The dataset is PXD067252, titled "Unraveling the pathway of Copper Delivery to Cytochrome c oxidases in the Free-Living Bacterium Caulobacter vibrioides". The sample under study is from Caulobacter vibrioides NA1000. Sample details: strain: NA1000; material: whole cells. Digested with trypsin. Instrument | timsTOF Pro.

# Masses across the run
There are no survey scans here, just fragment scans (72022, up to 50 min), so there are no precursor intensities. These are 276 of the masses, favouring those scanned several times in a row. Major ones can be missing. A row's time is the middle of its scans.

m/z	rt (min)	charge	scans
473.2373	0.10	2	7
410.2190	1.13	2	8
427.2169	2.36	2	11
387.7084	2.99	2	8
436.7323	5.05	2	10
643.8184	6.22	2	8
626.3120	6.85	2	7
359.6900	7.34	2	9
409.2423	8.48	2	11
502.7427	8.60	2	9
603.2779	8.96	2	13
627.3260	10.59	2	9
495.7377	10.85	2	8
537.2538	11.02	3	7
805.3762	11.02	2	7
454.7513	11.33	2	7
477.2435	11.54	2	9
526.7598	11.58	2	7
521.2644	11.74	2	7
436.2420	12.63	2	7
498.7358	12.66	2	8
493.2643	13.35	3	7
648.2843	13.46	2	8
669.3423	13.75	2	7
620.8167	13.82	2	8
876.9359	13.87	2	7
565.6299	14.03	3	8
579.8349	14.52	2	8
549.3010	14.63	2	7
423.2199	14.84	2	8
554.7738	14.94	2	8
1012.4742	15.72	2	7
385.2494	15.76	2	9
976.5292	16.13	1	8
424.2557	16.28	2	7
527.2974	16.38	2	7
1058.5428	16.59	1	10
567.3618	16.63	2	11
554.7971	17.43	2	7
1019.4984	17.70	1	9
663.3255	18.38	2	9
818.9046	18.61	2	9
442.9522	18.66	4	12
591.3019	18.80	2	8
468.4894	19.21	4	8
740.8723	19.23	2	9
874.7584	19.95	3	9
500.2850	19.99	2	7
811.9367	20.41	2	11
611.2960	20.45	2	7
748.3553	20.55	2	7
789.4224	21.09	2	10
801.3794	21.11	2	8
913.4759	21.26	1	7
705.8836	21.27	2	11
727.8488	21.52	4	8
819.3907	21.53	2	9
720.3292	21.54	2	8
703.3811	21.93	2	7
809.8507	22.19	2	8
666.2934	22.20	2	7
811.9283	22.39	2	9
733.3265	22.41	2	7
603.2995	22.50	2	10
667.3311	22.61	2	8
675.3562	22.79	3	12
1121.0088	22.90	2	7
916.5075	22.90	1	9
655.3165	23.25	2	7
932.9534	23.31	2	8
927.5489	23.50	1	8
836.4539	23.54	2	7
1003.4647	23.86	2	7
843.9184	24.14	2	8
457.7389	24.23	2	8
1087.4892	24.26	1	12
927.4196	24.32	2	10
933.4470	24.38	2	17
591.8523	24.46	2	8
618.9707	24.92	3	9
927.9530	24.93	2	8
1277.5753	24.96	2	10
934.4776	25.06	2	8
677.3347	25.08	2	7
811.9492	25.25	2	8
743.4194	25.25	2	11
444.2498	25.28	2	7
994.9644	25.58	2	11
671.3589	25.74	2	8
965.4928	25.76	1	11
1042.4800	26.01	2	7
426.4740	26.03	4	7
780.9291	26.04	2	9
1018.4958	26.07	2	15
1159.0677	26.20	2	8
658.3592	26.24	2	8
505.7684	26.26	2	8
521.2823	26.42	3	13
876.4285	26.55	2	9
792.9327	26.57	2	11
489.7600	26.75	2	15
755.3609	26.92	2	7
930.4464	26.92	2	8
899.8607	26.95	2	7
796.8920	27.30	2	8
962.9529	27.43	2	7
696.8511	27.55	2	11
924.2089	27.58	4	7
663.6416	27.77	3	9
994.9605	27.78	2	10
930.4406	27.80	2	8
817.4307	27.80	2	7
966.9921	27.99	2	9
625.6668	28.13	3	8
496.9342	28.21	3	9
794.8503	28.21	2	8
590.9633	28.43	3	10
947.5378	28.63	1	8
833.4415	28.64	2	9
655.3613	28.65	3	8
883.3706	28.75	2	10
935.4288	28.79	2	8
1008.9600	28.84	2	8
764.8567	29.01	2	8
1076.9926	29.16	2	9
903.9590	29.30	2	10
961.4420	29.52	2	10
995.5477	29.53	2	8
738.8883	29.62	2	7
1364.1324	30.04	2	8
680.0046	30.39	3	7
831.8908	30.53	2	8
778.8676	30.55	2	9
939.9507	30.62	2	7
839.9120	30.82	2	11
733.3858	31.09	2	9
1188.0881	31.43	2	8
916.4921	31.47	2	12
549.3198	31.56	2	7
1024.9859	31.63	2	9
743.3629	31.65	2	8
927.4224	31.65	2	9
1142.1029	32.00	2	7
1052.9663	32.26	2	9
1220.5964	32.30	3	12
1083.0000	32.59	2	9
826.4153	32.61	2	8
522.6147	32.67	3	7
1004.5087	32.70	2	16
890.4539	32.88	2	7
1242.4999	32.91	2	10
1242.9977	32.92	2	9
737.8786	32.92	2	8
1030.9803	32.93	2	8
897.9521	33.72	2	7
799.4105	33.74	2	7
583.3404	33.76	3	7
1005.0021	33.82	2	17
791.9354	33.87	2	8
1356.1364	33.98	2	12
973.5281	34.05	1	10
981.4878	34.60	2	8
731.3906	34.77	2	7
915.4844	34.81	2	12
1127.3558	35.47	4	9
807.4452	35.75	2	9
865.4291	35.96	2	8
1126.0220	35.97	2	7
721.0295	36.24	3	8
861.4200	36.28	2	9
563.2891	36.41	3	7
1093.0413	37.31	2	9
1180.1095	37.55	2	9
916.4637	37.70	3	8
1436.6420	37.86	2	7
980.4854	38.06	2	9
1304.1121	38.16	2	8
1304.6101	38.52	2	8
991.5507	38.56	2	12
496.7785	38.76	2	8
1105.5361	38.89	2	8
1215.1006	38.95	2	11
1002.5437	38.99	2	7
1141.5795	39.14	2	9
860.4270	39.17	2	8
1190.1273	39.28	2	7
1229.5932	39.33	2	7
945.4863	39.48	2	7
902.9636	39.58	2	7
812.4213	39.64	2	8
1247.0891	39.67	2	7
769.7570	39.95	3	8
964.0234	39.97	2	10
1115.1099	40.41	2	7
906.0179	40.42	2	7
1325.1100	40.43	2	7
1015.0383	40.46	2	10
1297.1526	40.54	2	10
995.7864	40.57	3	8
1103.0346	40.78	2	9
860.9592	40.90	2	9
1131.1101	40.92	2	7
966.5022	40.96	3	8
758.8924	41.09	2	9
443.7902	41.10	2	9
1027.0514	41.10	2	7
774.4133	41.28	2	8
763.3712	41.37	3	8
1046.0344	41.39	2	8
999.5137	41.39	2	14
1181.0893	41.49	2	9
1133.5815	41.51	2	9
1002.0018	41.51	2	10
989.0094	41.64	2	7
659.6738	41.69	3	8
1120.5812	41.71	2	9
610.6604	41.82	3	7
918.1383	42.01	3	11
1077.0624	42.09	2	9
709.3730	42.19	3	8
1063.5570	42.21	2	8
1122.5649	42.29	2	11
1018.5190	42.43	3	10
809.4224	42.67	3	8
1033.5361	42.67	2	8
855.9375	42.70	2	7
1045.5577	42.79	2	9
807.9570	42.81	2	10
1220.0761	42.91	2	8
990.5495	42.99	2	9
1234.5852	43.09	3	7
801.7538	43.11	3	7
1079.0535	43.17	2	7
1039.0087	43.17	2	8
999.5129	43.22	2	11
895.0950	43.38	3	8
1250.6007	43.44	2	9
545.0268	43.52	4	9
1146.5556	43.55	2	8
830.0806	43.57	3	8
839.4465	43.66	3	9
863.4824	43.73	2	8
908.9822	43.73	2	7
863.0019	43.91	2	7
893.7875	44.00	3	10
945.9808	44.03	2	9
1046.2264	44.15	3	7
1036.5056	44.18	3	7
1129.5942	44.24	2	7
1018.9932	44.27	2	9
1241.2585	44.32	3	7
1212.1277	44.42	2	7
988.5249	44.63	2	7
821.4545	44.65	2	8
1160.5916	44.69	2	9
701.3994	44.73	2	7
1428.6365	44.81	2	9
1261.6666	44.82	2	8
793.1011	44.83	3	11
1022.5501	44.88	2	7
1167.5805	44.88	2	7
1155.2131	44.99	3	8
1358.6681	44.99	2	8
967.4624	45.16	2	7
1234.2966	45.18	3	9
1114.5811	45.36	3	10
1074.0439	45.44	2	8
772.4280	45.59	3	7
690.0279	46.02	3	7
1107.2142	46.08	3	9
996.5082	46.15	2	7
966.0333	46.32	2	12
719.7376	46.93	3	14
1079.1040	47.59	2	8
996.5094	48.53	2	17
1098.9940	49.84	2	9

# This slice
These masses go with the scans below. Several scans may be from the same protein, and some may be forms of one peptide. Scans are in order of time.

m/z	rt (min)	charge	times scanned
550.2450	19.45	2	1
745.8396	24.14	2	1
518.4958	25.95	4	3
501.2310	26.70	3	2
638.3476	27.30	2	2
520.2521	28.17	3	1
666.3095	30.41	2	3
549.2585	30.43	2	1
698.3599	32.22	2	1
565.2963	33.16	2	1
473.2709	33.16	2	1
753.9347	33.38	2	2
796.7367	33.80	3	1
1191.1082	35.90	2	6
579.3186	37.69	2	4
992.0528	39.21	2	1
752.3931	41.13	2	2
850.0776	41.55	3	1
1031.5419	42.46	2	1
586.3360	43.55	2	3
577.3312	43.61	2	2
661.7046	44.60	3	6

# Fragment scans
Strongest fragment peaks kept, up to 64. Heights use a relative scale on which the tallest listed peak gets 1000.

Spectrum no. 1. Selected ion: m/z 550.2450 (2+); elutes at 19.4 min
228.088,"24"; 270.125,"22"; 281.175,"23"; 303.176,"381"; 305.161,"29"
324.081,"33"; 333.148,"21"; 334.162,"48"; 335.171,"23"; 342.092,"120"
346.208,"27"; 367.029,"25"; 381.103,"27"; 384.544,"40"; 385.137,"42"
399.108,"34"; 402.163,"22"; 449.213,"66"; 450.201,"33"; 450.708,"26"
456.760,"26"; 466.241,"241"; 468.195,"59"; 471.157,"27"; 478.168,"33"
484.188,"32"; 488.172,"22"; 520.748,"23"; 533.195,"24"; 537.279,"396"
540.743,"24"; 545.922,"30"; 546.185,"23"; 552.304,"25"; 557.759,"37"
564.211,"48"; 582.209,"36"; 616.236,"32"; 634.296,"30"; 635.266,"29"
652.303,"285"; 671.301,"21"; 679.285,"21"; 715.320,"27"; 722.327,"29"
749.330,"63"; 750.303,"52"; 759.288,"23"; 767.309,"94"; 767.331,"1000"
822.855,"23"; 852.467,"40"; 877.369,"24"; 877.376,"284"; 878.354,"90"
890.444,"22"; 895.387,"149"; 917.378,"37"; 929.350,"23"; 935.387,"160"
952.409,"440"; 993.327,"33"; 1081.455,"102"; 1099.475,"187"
Assignment: FGQN(+0.98)DAYGAR (0.99)
Peak identities: y3 (303.176); a3 (305.161); y4-NH3 (449.213); y4 (466.241); y9-NH3++ (468.195); y5 (537.279); b5-NH3 (546.185); b6-H2O (616.236); y6-H2O (634.296); y6 (652.303); y7-NH3 (750.303); y7 (767.331); y8-H2O (877.376); y8-NH3 (878.354); y8 (895.387); y9-NH3 (935.387); y9 (952.409); precursor (1099.475)

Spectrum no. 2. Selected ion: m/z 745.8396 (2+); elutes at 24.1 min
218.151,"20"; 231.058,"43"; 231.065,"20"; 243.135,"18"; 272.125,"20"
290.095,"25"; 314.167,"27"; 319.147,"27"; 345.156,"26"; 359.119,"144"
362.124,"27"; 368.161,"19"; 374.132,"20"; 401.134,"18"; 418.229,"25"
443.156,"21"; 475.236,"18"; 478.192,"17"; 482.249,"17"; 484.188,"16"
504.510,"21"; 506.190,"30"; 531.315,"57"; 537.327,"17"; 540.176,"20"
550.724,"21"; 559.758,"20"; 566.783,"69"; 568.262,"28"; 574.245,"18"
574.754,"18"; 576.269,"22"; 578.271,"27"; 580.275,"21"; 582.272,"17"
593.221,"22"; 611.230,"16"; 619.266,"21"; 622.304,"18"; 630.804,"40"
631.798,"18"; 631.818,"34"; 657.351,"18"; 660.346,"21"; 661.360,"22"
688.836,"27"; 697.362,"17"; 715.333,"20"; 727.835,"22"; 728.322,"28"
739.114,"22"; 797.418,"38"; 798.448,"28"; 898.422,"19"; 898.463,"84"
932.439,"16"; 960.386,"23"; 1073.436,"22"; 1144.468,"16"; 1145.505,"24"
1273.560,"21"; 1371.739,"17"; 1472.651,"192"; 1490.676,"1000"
Assignment: DDQFSTHEIAEAK (0.99)
Peak identities: y2 (218.151); b2 (231.058); internal-AEA (272.125); b3 (359.119); y4 (418.229); a4 (478.192); b4 (506.190); y5 (531.315); y10++ (566.783); b5 (593.221); y11-NH3++ (622.304); y11++ (630.804); y6 (660.346); y7 (797.418); y8 (898.463); b8 (960.386); b9 (1073.436); precursor (1490.676)

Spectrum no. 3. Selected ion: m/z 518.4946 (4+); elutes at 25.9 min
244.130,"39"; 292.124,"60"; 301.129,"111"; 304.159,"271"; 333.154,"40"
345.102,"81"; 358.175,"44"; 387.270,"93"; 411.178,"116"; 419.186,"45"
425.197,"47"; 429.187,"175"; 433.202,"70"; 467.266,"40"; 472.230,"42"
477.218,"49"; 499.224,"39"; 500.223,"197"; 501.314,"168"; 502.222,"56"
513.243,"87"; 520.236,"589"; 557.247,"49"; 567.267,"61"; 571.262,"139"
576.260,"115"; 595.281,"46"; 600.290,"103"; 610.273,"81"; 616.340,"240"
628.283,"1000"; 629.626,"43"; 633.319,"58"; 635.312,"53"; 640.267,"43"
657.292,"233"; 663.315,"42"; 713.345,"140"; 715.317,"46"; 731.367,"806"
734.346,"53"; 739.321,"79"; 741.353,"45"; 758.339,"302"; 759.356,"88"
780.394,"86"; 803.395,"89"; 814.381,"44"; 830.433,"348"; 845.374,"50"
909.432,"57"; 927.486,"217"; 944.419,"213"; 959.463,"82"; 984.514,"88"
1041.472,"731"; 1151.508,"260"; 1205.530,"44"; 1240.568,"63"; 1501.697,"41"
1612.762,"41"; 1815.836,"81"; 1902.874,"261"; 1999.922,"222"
Assignment: APSADKNFAQPWTHTDER (0.99)
Peak identities: y2 (304.159); internal-NFA (333.154); y3 (419.186); y4-H2O (502.222); internal-QPWT (513.243); y4 (520.236); y9-H2O++ (576.260); y5-NH3 (640.267); y5 (657.292); y6 (758.339); y7 (944.419); y8 (1041.472); y9-H2O (1151.508); y10 (1240.568); y13-NH3 (1612.762); y15 (1815.836); y16 (1902.874); y17 (1999.922)
Looks chimeric with: HYQAAGPVDDNVLR (3+), giving b2 (301.129); y3 (387.270); b3 (429.187); b4 (500.223); y4 (501.314); b5 (571.262); y5 (616.340); b6 (628.283); y6 (731.367); y7 (830.433); y8 (927.486); y9 (984.514)

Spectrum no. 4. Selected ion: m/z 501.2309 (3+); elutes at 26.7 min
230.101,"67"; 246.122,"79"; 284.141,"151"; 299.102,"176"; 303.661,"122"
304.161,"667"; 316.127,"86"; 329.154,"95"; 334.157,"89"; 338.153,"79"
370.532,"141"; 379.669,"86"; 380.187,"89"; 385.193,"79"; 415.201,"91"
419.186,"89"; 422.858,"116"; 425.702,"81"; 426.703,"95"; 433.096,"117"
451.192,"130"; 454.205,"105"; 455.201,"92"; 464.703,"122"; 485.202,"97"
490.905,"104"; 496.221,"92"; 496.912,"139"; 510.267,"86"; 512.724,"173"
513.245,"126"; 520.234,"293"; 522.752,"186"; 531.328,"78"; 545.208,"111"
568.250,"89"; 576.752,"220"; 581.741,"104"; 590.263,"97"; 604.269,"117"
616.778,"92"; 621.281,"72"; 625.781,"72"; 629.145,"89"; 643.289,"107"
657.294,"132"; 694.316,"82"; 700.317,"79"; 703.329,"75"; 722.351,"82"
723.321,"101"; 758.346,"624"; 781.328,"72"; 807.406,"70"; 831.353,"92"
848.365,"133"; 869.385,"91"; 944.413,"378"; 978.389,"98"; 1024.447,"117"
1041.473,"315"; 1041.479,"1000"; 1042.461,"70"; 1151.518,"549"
Against scan 3, this peptide measures about 569.28 Da lighter. The peaks in common include scan 3's y2, y3, y4, y5, y6, y7 and y8.
Assignment: NFAQPWTHTDER (0.99)
Peak identities: internal-PW (284.141); y2 (304.161); b3-NH3 (316.127); y5++ (329.154); y6++ (379.669); y3 (419.186); y8-NH3++ (512.724); internal-QPWT (513.245); y4 (520.234); y9-NH3++ (576.752); y5 (657.294); y11++ (694.316); y6 (758.346); y7 (944.413); y8-NH3 (1024.447); y8 (1041.473); y9-H2O (1151.518)

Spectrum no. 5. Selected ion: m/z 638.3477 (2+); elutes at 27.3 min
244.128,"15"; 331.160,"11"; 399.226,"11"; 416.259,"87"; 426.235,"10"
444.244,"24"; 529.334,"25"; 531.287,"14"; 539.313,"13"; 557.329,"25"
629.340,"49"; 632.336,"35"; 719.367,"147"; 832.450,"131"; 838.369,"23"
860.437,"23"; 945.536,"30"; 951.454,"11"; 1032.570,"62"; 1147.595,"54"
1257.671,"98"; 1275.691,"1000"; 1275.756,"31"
Assignment: KDSILSTDAGLR (0.99)
Peak identities: b2 (244.128); b3 (331.160); y4 (416.259); b4-H2O (426.235); b4 (444.244); a5 (529.334); y5 (531.287); b5-H2O (539.313); b5 (557.329); precursor-H2O++ (629.340); y6 (632.336); y7 (719.367); y8 (832.450); b8 (860.437); y9 (945.536); y10 (1032.570); y11 (1147.595); precursor (1275.691)

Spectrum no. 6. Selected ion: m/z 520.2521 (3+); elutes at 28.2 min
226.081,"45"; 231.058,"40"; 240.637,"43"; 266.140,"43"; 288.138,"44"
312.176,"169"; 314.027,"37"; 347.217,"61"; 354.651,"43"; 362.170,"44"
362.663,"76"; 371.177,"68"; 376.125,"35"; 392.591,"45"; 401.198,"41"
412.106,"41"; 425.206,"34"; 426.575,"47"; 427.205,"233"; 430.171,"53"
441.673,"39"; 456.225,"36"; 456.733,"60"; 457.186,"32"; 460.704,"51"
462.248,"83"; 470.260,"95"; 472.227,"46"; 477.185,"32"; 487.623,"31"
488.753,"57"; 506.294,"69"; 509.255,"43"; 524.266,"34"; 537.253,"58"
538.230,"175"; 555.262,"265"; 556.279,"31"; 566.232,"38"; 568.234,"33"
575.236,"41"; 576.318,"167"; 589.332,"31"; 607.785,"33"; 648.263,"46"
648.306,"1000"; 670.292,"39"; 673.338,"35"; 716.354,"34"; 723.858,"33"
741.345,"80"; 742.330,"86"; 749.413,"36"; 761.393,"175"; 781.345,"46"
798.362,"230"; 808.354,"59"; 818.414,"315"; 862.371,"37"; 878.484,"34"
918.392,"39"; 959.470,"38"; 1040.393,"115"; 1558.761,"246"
Assignment: ARFSADLGWQDHR (0.99)
Peak identities: y2 (312.176); a3 (347.217); y5-H2O++ (362.170); y5-NH3++ (362.663); y5++ (371.177); b8-NH3++ (401.198); y3 (427.205); internal-WQD (430.171); y7++ (456.225); b4 (462.248); y4-H2O (537.253); y4-NH3 (538.230); y4 (555.262); b6 (648.306); y5 (741.345); b7 (761.393); y6-NH3 (781.345); y6 (798.362); b8 (818.414)

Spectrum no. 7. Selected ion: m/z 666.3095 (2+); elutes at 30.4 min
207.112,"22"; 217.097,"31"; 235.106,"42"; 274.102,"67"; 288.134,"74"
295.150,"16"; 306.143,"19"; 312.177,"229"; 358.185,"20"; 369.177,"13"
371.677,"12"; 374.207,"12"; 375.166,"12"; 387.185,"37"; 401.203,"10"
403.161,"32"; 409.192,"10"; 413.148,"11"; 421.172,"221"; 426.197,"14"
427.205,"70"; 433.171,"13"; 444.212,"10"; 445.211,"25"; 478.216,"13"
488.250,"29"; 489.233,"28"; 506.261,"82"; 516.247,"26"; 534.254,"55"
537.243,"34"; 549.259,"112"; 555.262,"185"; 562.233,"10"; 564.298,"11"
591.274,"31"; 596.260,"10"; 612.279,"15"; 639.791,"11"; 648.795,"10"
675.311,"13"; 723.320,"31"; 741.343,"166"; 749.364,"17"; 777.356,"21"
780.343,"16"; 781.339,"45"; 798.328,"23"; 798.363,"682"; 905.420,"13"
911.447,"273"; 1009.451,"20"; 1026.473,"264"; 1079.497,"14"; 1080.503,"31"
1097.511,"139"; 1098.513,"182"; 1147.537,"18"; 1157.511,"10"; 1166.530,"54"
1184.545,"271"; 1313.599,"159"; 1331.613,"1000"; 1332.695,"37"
Against scan 6, the neutral mass is about 227.13 Da lighter. Shared peaks include scan 6's y2, y3, y4, y5 and y6. Moved by the same mass: scan 6's b6 to 421.172 (b4 here), b7 to 534.254 (b5 here), b8 to 591.274 (b6 here).
Assignment: FSADLGWQDHR (0.99)
Peak identities: a2 (207.112); b2-H2O (217.097); b2 (235.106); internal-SAD (274.102); b3-H2O (288.134); y2-NH3 (295.150); b3 (306.143); y2 (312.177); internal-SADL (387.185); b4-H2O (403.161); y3-H2O (409.192); b4 (421.172); y3 (427.205); a5 (506.261); b5-H2O (516.247); b5 (534.254); y9++ (549.259); y4 (555.262); b6 (591.274); y5 (741.343); a7 (749.364); b7 (777.356); y6-NH3 (781.339); y6 (798.363); b8 (905.420); y7 (911.447); y8-NH3 (1009.451); y8 (1026.473); y9-H2O (1079.497); y9 (1097.511); y9 isotope (1098.513); b10 (1157.511); y10-H2O (1166.530); y10 (1184.545); precursor (1331.613)

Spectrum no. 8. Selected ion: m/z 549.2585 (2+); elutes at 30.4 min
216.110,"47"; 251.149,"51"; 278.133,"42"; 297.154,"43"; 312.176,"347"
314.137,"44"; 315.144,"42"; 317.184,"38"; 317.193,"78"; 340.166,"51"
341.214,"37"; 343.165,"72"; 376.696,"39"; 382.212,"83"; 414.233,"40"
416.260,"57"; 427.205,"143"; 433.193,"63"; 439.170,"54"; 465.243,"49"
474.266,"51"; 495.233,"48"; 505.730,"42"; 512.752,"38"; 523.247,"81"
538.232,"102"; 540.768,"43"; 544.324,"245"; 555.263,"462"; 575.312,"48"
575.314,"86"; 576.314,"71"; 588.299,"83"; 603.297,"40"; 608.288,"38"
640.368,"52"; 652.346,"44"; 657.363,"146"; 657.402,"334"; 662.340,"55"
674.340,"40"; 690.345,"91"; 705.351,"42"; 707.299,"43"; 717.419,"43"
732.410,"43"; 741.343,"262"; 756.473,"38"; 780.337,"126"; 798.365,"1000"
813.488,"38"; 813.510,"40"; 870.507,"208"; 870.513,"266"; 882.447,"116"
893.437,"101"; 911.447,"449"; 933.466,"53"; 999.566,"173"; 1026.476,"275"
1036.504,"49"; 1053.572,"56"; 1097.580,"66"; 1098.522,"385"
Compared with scan 7, the neutral mass is about 234.10 Da lighter. Shared peaks include that scan's y2, y3, y4, y5, y6, y7 and y8.
Assignment: ADLGWQDHR (0.99)
Peak identities: y4++ (278.133); y2 (312.176); internal-WQ (315.144); y3 (427.205); y4-NH3 (538.232); y4 (555.263); y5 (741.343); y6 (798.365); y7-H2O (893.437); y7 (911.447); y8 (1026.476)

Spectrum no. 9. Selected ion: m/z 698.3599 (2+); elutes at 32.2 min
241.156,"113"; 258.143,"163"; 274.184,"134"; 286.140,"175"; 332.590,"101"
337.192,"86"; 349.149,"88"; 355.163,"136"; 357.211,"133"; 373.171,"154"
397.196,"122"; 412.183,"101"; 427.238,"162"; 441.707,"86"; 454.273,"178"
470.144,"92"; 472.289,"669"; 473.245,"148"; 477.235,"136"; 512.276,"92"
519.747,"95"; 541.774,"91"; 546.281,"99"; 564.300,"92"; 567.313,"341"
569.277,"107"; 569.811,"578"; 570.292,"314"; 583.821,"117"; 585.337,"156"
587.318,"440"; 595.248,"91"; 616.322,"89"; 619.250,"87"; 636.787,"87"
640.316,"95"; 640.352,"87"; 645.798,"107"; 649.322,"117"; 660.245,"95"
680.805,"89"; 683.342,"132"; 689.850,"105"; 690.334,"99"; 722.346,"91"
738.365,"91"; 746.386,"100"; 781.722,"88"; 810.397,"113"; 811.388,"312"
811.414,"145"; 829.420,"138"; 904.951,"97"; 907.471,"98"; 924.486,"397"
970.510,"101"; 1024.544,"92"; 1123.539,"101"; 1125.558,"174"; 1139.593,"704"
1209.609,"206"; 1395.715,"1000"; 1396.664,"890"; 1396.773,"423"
Assignment: SVADVLQND(-18.01)PTVR (0.65)
Peak identities: b3 (258.143); y2 (274.184); internal-VAD (286.140); b4-H2O (355.163); b4 (373.171); y7-H2O++ (397.196); y4-H2O (454.273); y4 (472.289); y9++ (512.276); b6-H2O (567.313); y6 (683.342); precursor-NH3++ (689.850); b8-NH3 (810.397); y7 (811.414); y8-NH3 (907.471); y8 (924.486); y11 (1209.609); precursor (1395.715)

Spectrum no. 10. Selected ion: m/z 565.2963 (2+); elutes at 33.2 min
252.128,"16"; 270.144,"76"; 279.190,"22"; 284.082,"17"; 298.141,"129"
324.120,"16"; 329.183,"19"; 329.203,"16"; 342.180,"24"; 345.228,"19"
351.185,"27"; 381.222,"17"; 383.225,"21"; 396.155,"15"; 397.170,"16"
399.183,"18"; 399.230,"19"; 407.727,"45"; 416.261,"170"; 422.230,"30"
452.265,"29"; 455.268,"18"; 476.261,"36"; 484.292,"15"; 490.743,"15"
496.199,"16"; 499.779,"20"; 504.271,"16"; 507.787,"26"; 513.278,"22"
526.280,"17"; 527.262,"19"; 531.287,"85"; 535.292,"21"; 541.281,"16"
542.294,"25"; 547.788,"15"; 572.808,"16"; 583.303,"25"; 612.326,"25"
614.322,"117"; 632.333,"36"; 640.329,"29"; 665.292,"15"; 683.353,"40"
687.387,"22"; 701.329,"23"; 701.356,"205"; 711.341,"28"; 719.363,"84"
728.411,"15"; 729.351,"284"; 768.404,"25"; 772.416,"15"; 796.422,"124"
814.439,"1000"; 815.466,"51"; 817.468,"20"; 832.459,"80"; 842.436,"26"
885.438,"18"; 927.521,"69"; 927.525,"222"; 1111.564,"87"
Assignment: not identified

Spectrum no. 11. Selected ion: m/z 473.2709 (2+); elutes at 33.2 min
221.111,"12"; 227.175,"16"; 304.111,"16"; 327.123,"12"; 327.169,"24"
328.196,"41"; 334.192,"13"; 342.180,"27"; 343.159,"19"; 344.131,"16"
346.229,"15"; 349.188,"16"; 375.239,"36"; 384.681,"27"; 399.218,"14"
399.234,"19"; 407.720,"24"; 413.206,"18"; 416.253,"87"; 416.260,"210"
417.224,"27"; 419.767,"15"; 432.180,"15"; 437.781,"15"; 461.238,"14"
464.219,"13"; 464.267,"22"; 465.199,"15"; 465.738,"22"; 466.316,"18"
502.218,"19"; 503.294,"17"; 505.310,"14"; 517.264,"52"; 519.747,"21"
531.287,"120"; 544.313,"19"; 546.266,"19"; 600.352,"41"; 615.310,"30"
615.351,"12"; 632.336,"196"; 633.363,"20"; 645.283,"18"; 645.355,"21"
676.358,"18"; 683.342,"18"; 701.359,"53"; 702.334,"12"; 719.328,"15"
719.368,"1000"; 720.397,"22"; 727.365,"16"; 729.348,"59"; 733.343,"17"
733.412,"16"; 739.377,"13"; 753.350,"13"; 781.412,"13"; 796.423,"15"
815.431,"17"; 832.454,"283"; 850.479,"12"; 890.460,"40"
Against scan 5, the neutral mass is about 330.15 Da lighter. Recurring here: that scan's y4, y5, y6, y7 and y8. Shifted by that mass: that scan's b5 to 227.175 (b2 here).
Assignment: ILSTDAGLR (0.99)
Peak identities: b2 (227.175); y3-NH3 (328.196); y4-NH3 (399.234); y8-H2O++ (407.720); y4 (416.260); precursor-H2O++ (464.267); y5 (531.287); y6-NH3 (615.310); y6 (632.336); y7-H2O (701.359); y7-NH3 (702.334); y7 (719.368); y8-NH3 (815.431); y8 (832.454)

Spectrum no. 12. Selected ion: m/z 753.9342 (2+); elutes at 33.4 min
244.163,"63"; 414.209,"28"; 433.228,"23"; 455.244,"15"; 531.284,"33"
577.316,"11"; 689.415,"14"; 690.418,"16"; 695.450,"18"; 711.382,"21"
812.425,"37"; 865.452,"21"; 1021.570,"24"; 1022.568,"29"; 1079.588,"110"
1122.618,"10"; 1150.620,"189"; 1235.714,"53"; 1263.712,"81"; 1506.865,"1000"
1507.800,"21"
Assignment: EGARPTVTPLGAIPK (0.99)
Peak identities: y2 (244.163); b4 (414.209); b9++ (455.244); b11-H2O++ (531.284); y14++ (689.415); y7 (695.450); b7 (711.382); b8 (812.425); b10 (1022.568); b11 (1079.588); b12 (1150.620); a13 (1235.714); b13 (1263.712); precursor (1506.865)

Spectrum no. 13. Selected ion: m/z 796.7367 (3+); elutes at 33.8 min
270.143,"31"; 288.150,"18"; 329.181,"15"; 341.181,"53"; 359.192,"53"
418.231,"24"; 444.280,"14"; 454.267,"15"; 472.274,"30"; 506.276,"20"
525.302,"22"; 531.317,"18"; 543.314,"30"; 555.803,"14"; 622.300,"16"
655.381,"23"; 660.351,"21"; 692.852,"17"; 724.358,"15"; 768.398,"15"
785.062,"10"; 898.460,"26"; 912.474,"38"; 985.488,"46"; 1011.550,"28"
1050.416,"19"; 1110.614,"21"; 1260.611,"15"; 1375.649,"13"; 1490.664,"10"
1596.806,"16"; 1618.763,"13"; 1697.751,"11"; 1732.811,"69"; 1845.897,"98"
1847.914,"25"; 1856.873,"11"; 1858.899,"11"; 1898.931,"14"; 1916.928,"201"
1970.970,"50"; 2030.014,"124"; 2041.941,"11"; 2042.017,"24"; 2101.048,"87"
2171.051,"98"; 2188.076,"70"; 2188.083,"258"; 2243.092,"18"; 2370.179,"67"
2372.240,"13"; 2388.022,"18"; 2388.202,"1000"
Compared with scan 2, this peptide measures about 897.52 Da heavier. Shared peaks include scan 2's y4, y5, y6 and y8. Shifted by that mass: that scan's b9 to 1970.970 (b18 here).
Assignment: SLSAIALNKDDQFSTHEIAEAK (0.99)
Peak identities: b3-H2O (270.143); b3 (288.150); y3-H2O (329.181); b4-H2O (341.181); b4 (359.192); y4 (418.231); a5 (444.280); b5-H2O (454.267); b5 (472.274); b6-H2O (525.302); y5 (531.317); b6 (543.314); y11-NH3++ (622.300); y6 (660.351); y8 (898.460); y9 (985.488); y11 (1260.611); y12 (1375.649); y13 (1490.664); y14 (1618.763); y15 (1732.811); y16 (1845.897); y17-H2O (1898.931); y17 (1916.928); b18 (1970.970); y18 (2030.014); b19 (2042.017); y19 (2101.048); b20 (2171.051); y20 (2188.083); precursor (2388.202)

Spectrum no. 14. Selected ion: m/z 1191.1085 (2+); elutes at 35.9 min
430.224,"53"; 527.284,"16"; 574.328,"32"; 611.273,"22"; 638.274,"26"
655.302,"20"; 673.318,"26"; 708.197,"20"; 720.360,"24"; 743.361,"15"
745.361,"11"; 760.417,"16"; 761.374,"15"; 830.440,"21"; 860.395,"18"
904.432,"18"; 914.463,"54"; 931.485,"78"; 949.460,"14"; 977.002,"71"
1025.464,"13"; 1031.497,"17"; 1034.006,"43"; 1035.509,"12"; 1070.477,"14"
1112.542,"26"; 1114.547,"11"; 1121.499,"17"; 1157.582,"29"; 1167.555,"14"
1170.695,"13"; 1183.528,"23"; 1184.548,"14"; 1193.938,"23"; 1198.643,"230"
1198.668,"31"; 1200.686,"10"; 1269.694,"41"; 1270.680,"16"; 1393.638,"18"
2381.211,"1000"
Assignment: TTINPYASTYAPGLTAGQTVAQR (0.90)
Peak identities: b4 (430.224); b5 (527.284); y5 (574.328); b6-NH3 (673.318); b7-H2O (743.361); b7 (761.374); y8 (830.440); y9-NH3 (914.463); y9 (931.485); b9 (949.460); b10 (1112.542); y12 (1198.643); y13 (1269.694)

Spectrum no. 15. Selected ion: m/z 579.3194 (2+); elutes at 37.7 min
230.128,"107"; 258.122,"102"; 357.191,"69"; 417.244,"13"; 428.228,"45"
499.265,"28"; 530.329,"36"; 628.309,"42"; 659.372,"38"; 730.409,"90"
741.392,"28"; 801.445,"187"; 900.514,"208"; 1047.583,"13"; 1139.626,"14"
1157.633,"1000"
Assignment: none found

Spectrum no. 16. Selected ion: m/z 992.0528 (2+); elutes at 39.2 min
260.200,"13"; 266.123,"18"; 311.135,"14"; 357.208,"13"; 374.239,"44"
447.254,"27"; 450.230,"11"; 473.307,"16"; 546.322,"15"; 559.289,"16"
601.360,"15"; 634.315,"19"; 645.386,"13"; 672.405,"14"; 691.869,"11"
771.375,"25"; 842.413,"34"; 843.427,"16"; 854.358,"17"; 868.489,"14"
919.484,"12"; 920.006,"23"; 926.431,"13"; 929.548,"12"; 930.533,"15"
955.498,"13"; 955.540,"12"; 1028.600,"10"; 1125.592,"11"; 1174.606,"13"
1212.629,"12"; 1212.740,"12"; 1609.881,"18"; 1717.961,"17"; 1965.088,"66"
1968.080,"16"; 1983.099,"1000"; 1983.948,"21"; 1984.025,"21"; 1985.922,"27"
Assignment: FTTGAVGHALVASVAQVNLK (0.99)
Peak identities: y2 (260.200); y3-NH3 (357.208); y3 (374.239); y4 (473.307); b6-H2O (559.289); y5 (601.360); b7 (634.315); y6 (672.405); b15++ (691.869); b8 (771.375); b9 (842.413); y9 (929.548); b10 (955.498); y10 (1028.600); b12 (1125.592); b13 (1212.629); y12 (1212.740); b17 (1609.881); y18-NH3 (1717.961); precursor (1983.099)

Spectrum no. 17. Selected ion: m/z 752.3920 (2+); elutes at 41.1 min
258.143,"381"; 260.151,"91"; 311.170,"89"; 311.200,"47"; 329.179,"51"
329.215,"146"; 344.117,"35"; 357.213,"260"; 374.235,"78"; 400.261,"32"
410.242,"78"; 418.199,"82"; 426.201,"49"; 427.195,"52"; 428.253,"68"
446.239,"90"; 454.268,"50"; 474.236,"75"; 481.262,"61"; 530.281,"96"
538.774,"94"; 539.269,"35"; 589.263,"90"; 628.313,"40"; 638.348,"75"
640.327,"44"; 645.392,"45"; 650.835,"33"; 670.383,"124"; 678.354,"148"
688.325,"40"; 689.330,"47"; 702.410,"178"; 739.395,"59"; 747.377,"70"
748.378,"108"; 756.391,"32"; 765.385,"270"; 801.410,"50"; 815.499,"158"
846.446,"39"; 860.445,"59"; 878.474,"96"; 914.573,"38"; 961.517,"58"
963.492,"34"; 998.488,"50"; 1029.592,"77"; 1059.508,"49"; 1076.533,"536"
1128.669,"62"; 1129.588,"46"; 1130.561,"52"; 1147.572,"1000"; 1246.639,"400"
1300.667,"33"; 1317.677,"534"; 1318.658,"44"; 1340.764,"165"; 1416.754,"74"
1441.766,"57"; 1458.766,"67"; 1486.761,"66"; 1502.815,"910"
Assignment: SVAVADT(-18.01)LSFLNER (0.80); alternatively SVAVAD(-18.01)TLSFLNER (0.05)
Peak identities (best match): b3 (258.143); a4 (329.215); b4 (357.213); b5-H2O (410.242); y3 (418.199); b5 (428.253); y8++ (481.262); y9++ (538.774); y12-NH3++ (650.835); y5 (678.354); b8 (739.395); y6-H2O (747.377); y6 (765.385); y7 (878.474); y8 (961.517); y9-NH3 (1059.508); y9 (1076.533); y10-NH3 (1130.561); y10 (1147.572); y11 (1246.639); y12-NH3 (1300.667); y12 (1317.677); y13 (1416.754)

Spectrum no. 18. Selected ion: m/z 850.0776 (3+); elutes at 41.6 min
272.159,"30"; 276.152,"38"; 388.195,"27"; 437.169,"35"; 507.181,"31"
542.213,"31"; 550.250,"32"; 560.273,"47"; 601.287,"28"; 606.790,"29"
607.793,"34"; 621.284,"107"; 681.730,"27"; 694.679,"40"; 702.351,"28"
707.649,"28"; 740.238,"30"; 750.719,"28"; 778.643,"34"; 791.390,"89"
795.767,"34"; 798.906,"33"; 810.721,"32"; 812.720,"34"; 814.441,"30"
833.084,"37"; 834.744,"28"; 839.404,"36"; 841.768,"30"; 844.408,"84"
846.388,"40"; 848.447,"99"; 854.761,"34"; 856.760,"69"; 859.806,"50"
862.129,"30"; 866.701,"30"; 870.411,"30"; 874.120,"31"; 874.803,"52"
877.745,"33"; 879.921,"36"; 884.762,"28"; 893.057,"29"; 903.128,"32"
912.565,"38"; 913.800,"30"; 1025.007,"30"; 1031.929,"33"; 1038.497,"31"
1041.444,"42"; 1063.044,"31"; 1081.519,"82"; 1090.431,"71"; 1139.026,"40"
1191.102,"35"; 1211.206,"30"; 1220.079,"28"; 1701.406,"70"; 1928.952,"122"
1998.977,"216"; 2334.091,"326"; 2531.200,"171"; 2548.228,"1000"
Assignment: LTGDYAGLYQAALDHLDTAGPEEK (0.90)
Peak identities: b3 (272.159); y2 (276.152); b5 (550.250); b6 (621.284); b8 (791.390); precursor-NH3+++ (844.408); y8 (846.388); y16-H2O++ (870.411); y20++ (1081.519); y21++ (1139.026); y19 (1998.977); y22 (2334.091)

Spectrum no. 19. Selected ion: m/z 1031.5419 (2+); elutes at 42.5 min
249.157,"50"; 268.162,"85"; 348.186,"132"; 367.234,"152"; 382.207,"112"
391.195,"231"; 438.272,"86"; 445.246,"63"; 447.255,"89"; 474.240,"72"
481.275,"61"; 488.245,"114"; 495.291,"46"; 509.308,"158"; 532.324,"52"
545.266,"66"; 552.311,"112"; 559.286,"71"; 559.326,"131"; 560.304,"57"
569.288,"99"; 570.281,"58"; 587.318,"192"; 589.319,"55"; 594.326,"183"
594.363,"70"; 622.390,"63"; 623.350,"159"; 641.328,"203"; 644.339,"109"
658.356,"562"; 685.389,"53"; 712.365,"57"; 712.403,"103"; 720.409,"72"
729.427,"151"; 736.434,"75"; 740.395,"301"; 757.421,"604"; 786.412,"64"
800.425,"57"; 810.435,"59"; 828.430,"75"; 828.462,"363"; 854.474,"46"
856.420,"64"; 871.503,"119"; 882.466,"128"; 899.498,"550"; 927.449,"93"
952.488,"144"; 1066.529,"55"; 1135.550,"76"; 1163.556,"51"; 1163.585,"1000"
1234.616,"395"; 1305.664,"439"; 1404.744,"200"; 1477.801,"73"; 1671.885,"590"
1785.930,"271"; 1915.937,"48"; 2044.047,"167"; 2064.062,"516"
Assignment: LYNPVAVAAPNPNFFVGGSK (0.99)
Peak identities: a2 (249.157); y4 (348.186); internal-PVAV (367.234); internal-NPVA (382.207); b3 (391.195); internal-PVAVA (438.272); y5 (447.255); b4 (488.245); internal-PVAVAA (509.308); a5 (559.326); b5 (587.318); y6 (594.326); b6-NH3 (641.328); b6 (658.356); a7 (729.427); b7-NH3 (740.395); b7 (757.421); b8 (828.462); a9 (871.503); b9-NH3 (882.466); b9 (899.498); y9 (952.488); y10 (1066.529); y11 (1163.585); y12 (1234.616); y13 (1305.664); y14 (1404.744); y17 (1671.885); y18 (1785.930)

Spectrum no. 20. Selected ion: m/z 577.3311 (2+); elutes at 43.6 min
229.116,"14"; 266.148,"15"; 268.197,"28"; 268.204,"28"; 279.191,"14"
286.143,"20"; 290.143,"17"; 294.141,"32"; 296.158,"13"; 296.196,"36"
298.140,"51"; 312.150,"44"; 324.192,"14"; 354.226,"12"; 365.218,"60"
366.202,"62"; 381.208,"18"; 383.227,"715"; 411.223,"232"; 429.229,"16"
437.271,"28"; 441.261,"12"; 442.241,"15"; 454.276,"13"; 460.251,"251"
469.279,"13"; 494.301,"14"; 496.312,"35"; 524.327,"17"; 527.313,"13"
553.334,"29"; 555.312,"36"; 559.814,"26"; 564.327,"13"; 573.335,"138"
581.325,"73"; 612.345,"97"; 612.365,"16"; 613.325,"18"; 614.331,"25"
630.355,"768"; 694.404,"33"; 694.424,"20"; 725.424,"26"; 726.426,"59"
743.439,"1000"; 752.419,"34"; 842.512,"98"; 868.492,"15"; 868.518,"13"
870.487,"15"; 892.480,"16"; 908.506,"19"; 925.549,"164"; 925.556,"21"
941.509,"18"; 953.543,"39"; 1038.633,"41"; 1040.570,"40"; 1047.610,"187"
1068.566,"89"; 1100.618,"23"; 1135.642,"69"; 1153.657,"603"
Assignment: DLT(-18.01)VLGLGLDR (0.90)
Peak identities: b2 (229.116); y2 (290.143); b3-H2O (294.141); internal-LT(-18.01)V (296.196); b3 (312.150); a4 (383.227); b4 (411.223); y4-H2O (442.241); y9-H2O++ (454.276); y4 (460.251); a6 (553.334); y5 (573.335); b6 (581.325); y6-H2O (612.345); y6-NH3 (613.325); y6 (630.355); b7 (694.404); y7-H2O (725.424); y7-NH3 (726.426); y7 (743.439); y8 (842.512); y9-NH3 (908.506); y9 (925.549); y10 (1038.633); precursor (1153.657)

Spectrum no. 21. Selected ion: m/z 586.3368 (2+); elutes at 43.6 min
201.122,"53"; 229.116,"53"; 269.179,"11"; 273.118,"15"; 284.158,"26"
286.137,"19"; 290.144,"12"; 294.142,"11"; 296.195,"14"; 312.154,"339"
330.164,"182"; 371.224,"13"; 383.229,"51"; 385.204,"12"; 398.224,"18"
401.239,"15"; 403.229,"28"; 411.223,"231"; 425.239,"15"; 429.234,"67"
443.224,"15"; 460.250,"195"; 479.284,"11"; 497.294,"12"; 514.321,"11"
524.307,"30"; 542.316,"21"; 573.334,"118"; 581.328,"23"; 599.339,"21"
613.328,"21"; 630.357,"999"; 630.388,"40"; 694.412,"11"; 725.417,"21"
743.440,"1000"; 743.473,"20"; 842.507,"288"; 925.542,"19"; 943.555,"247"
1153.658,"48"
Compared with scan 20, this peptide measures about 18.01 Da heavier. Recurring here: scan 20's b2, y2, y4, y5, y6, y7 and y8. Moved by the same mass: that scan's b3 to 330.164, b4 to 429.234, b6 to 599.339, y9 to 943.555.
Assignment: DLTVLGLGLDR (0.99)
Peak identities: a2 (201.122); b2 (229.116); y2-NH3 (273.118); internal-GLD (286.137); y2 (290.144); b3-H2O (312.154); b3 (330.164); a4 (401.239); y3 (403.229); b4-H2O (411.223); b4 (429.234); y4-NH3 (443.224); y4 (460.250); a5 (514.321); b5-H2O (524.307); b5 (542.316); y5 (573.334); b6-H2O (581.328); b6 (599.339); y6-NH3 (613.328); y6 (630.357); b7-H2O (694.412); y7 (743.440); y8 (842.507); y9-H2O (925.542); y9 (943.555)

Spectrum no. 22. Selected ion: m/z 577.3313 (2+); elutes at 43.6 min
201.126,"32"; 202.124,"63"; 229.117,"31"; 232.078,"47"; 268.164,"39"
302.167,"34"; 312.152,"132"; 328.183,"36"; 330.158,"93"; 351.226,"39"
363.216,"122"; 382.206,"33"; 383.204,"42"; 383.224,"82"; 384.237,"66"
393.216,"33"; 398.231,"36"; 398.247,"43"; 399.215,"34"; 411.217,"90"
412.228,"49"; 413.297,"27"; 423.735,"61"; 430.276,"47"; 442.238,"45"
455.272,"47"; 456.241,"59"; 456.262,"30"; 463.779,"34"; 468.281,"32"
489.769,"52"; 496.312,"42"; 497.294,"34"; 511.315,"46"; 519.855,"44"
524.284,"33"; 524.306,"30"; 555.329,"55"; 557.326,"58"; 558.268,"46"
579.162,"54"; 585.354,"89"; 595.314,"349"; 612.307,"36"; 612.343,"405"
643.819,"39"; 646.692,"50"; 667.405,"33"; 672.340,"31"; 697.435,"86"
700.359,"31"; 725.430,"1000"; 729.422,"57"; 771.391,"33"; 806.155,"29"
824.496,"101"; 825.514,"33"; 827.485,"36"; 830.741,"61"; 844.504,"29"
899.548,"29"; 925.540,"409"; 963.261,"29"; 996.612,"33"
Relative to scan 21, the neutral mass is about 18.01 Da lighter. Recurring here: scan 21's b2. Moved by the same mass: that scan's y4 to 442.238, y5 to 555.329, y6 to 612.343, y7 to 725.430, y8 to 824.496.
Assignment: DLTVLGLGLD(-18.01)R (0.85)
Peak identities: a2 (201.126); b2 (229.117); a3 (302.167); b3-H2O (312.152); y7++ (363.216); b4-H2O (411.217); y4 (442.238); b5-H2O (524.306); y5 (555.329); y6-NH3 (595.314); y6 (612.343); y7 (725.430); y8 (824.496); y9 (925.540)

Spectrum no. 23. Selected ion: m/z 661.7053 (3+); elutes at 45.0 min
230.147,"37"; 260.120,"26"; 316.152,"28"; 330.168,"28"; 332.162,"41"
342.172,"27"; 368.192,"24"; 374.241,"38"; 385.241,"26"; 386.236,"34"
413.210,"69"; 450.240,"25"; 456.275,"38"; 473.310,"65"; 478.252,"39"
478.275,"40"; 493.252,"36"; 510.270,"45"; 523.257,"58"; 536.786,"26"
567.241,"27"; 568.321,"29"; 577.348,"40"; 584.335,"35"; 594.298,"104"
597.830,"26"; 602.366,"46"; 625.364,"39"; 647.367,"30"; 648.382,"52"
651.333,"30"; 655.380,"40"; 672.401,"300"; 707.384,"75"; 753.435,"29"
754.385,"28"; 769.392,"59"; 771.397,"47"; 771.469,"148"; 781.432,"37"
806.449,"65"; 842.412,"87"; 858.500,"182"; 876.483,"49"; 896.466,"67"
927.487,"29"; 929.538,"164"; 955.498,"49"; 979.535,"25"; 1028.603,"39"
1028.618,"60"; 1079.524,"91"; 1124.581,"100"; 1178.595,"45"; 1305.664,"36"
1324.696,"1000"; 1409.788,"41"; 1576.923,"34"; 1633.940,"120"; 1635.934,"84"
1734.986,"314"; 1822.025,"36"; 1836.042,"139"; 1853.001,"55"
Same neutral mass as scan 16, in a different charge state, but 6 min later. Shared peaks include scan 16's b9, b10, y3, y4, y6, y9 and y10.
Assignment: FTTGAVGHALVASVAQVNLK (0.99)
Peak identities: b3-H2O (332.162); y3 (374.241); y7++ (386.236); internal-AQVN (413.210); y4-NH3 (456.275); y4 (473.310); b10++ (478.252); y5-NH3 (584.335); y6-NH3 (655.380); y6 (672.401); y15++ (753.435); y7 (771.469); b9 (842.412); y8 (858.500); y9 (929.538); b10 (955.498); y10 (1028.603); y16 (1576.923); y17 (1633.940); y18 (1734.986); y19 (1836.042)

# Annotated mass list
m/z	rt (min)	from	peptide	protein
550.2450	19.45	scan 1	FGQN(+0.98)DAYGAR	TonB-dependent receptor (A0A0H3CAJ6)
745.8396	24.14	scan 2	DDQFSTHEIAEAK	Uncharacterized protein (A0A0H3CCY1)
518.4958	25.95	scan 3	APSADKNFAQPWTHTDER	TonB-dependent receptor (A0A0H3CAJ6)
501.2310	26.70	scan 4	NFAQPWTHTDER	TonB-dependent receptor (A0A0H3CAJ6)
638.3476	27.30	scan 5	KDSILSTDAGLR	TonB-dependent receptor (A0A0H3CAJ6)
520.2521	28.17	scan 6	ARFSADLGWQDHR	TonB-dependent receptor (A0A0H3CAJ6)
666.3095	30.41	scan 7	FSADLGWQDHR	TonB-dependent receptor (A0A0H3CAJ6)
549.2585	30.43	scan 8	ADLGWQDHR	TonB-dependent receptor (A0A0H3CAJ6)
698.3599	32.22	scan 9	SVADVLQND(-18.01)PTVR (uncertain)	TonB-dependent receptor (A0A0H3CAJ6), if the peptide is right
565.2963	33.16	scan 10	not assigned	-
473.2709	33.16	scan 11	ILSTDAGLR	TonB-dependent receptor (A0A0H3CAJ6)
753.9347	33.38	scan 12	EGARPTVTPLGAIPK	TonB-dependent receptor (A0A0H3CAJ6)
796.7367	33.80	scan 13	SLSAIALNKDDQFSTHEIAEAK	Uncharacterized protein (A0A0H3CCY1)
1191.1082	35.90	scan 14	TTINPYASTYAPGLTAGQTVAQR	Uncharacterized protein (A0A0H3CCY1)
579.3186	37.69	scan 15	not assigned	-
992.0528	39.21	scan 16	FTTGAVGHALVASVAQVNLK	TonB-dependent receptor (A0A0H3CAJ6)
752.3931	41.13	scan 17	SVAVADT(-18.01)LSFLNER (site uncertain)	TonB-dependent receptor (A0A0H3CAJ6)
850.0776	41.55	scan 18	LTGDYAGLYQAALDHLDTAGPEEK	Uncharacterized protein (A0A0H3CCY1)
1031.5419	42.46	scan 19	LYNPVAVAAPNPNFFVGGSK	TonB-dependent receptor (A0A0H3CAJ6)
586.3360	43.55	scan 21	DLTVLGLGLDR	TonB-dependent receptor (A0A0H3CAJ6)
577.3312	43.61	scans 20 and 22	DLT(-18.01)VLGLGLDR	TonB-dependent receptor (A0A0H3CAJ6)
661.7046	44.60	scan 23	FTTGAVGHALVASVAQVNLK	TonB-dependent receptor (A0A0H3CAJ6)

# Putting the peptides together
- Scans 1, 3, 4, 5, 6, 7, 8, 11, 12, 16, 17, 19, 20, 21, 22 and 23: 13 peptides of TonB-dependent receptor (CCNA_03023, A0A0H3CAJ6). These scans cover residues 206-215, 233-243, 248-260, 262-294, 348-359, 362-381, 398-417 and 430-443 of its 721 residues. Scan 9 may belong here too.
- Scans 2, 13, 14 and 18: 4 peptides of Uncharacterized protein (CCNA_03297, A0A0H3CCY1). These scans cover residues 2-24, 148-171 and 266-287 of its 371 residues.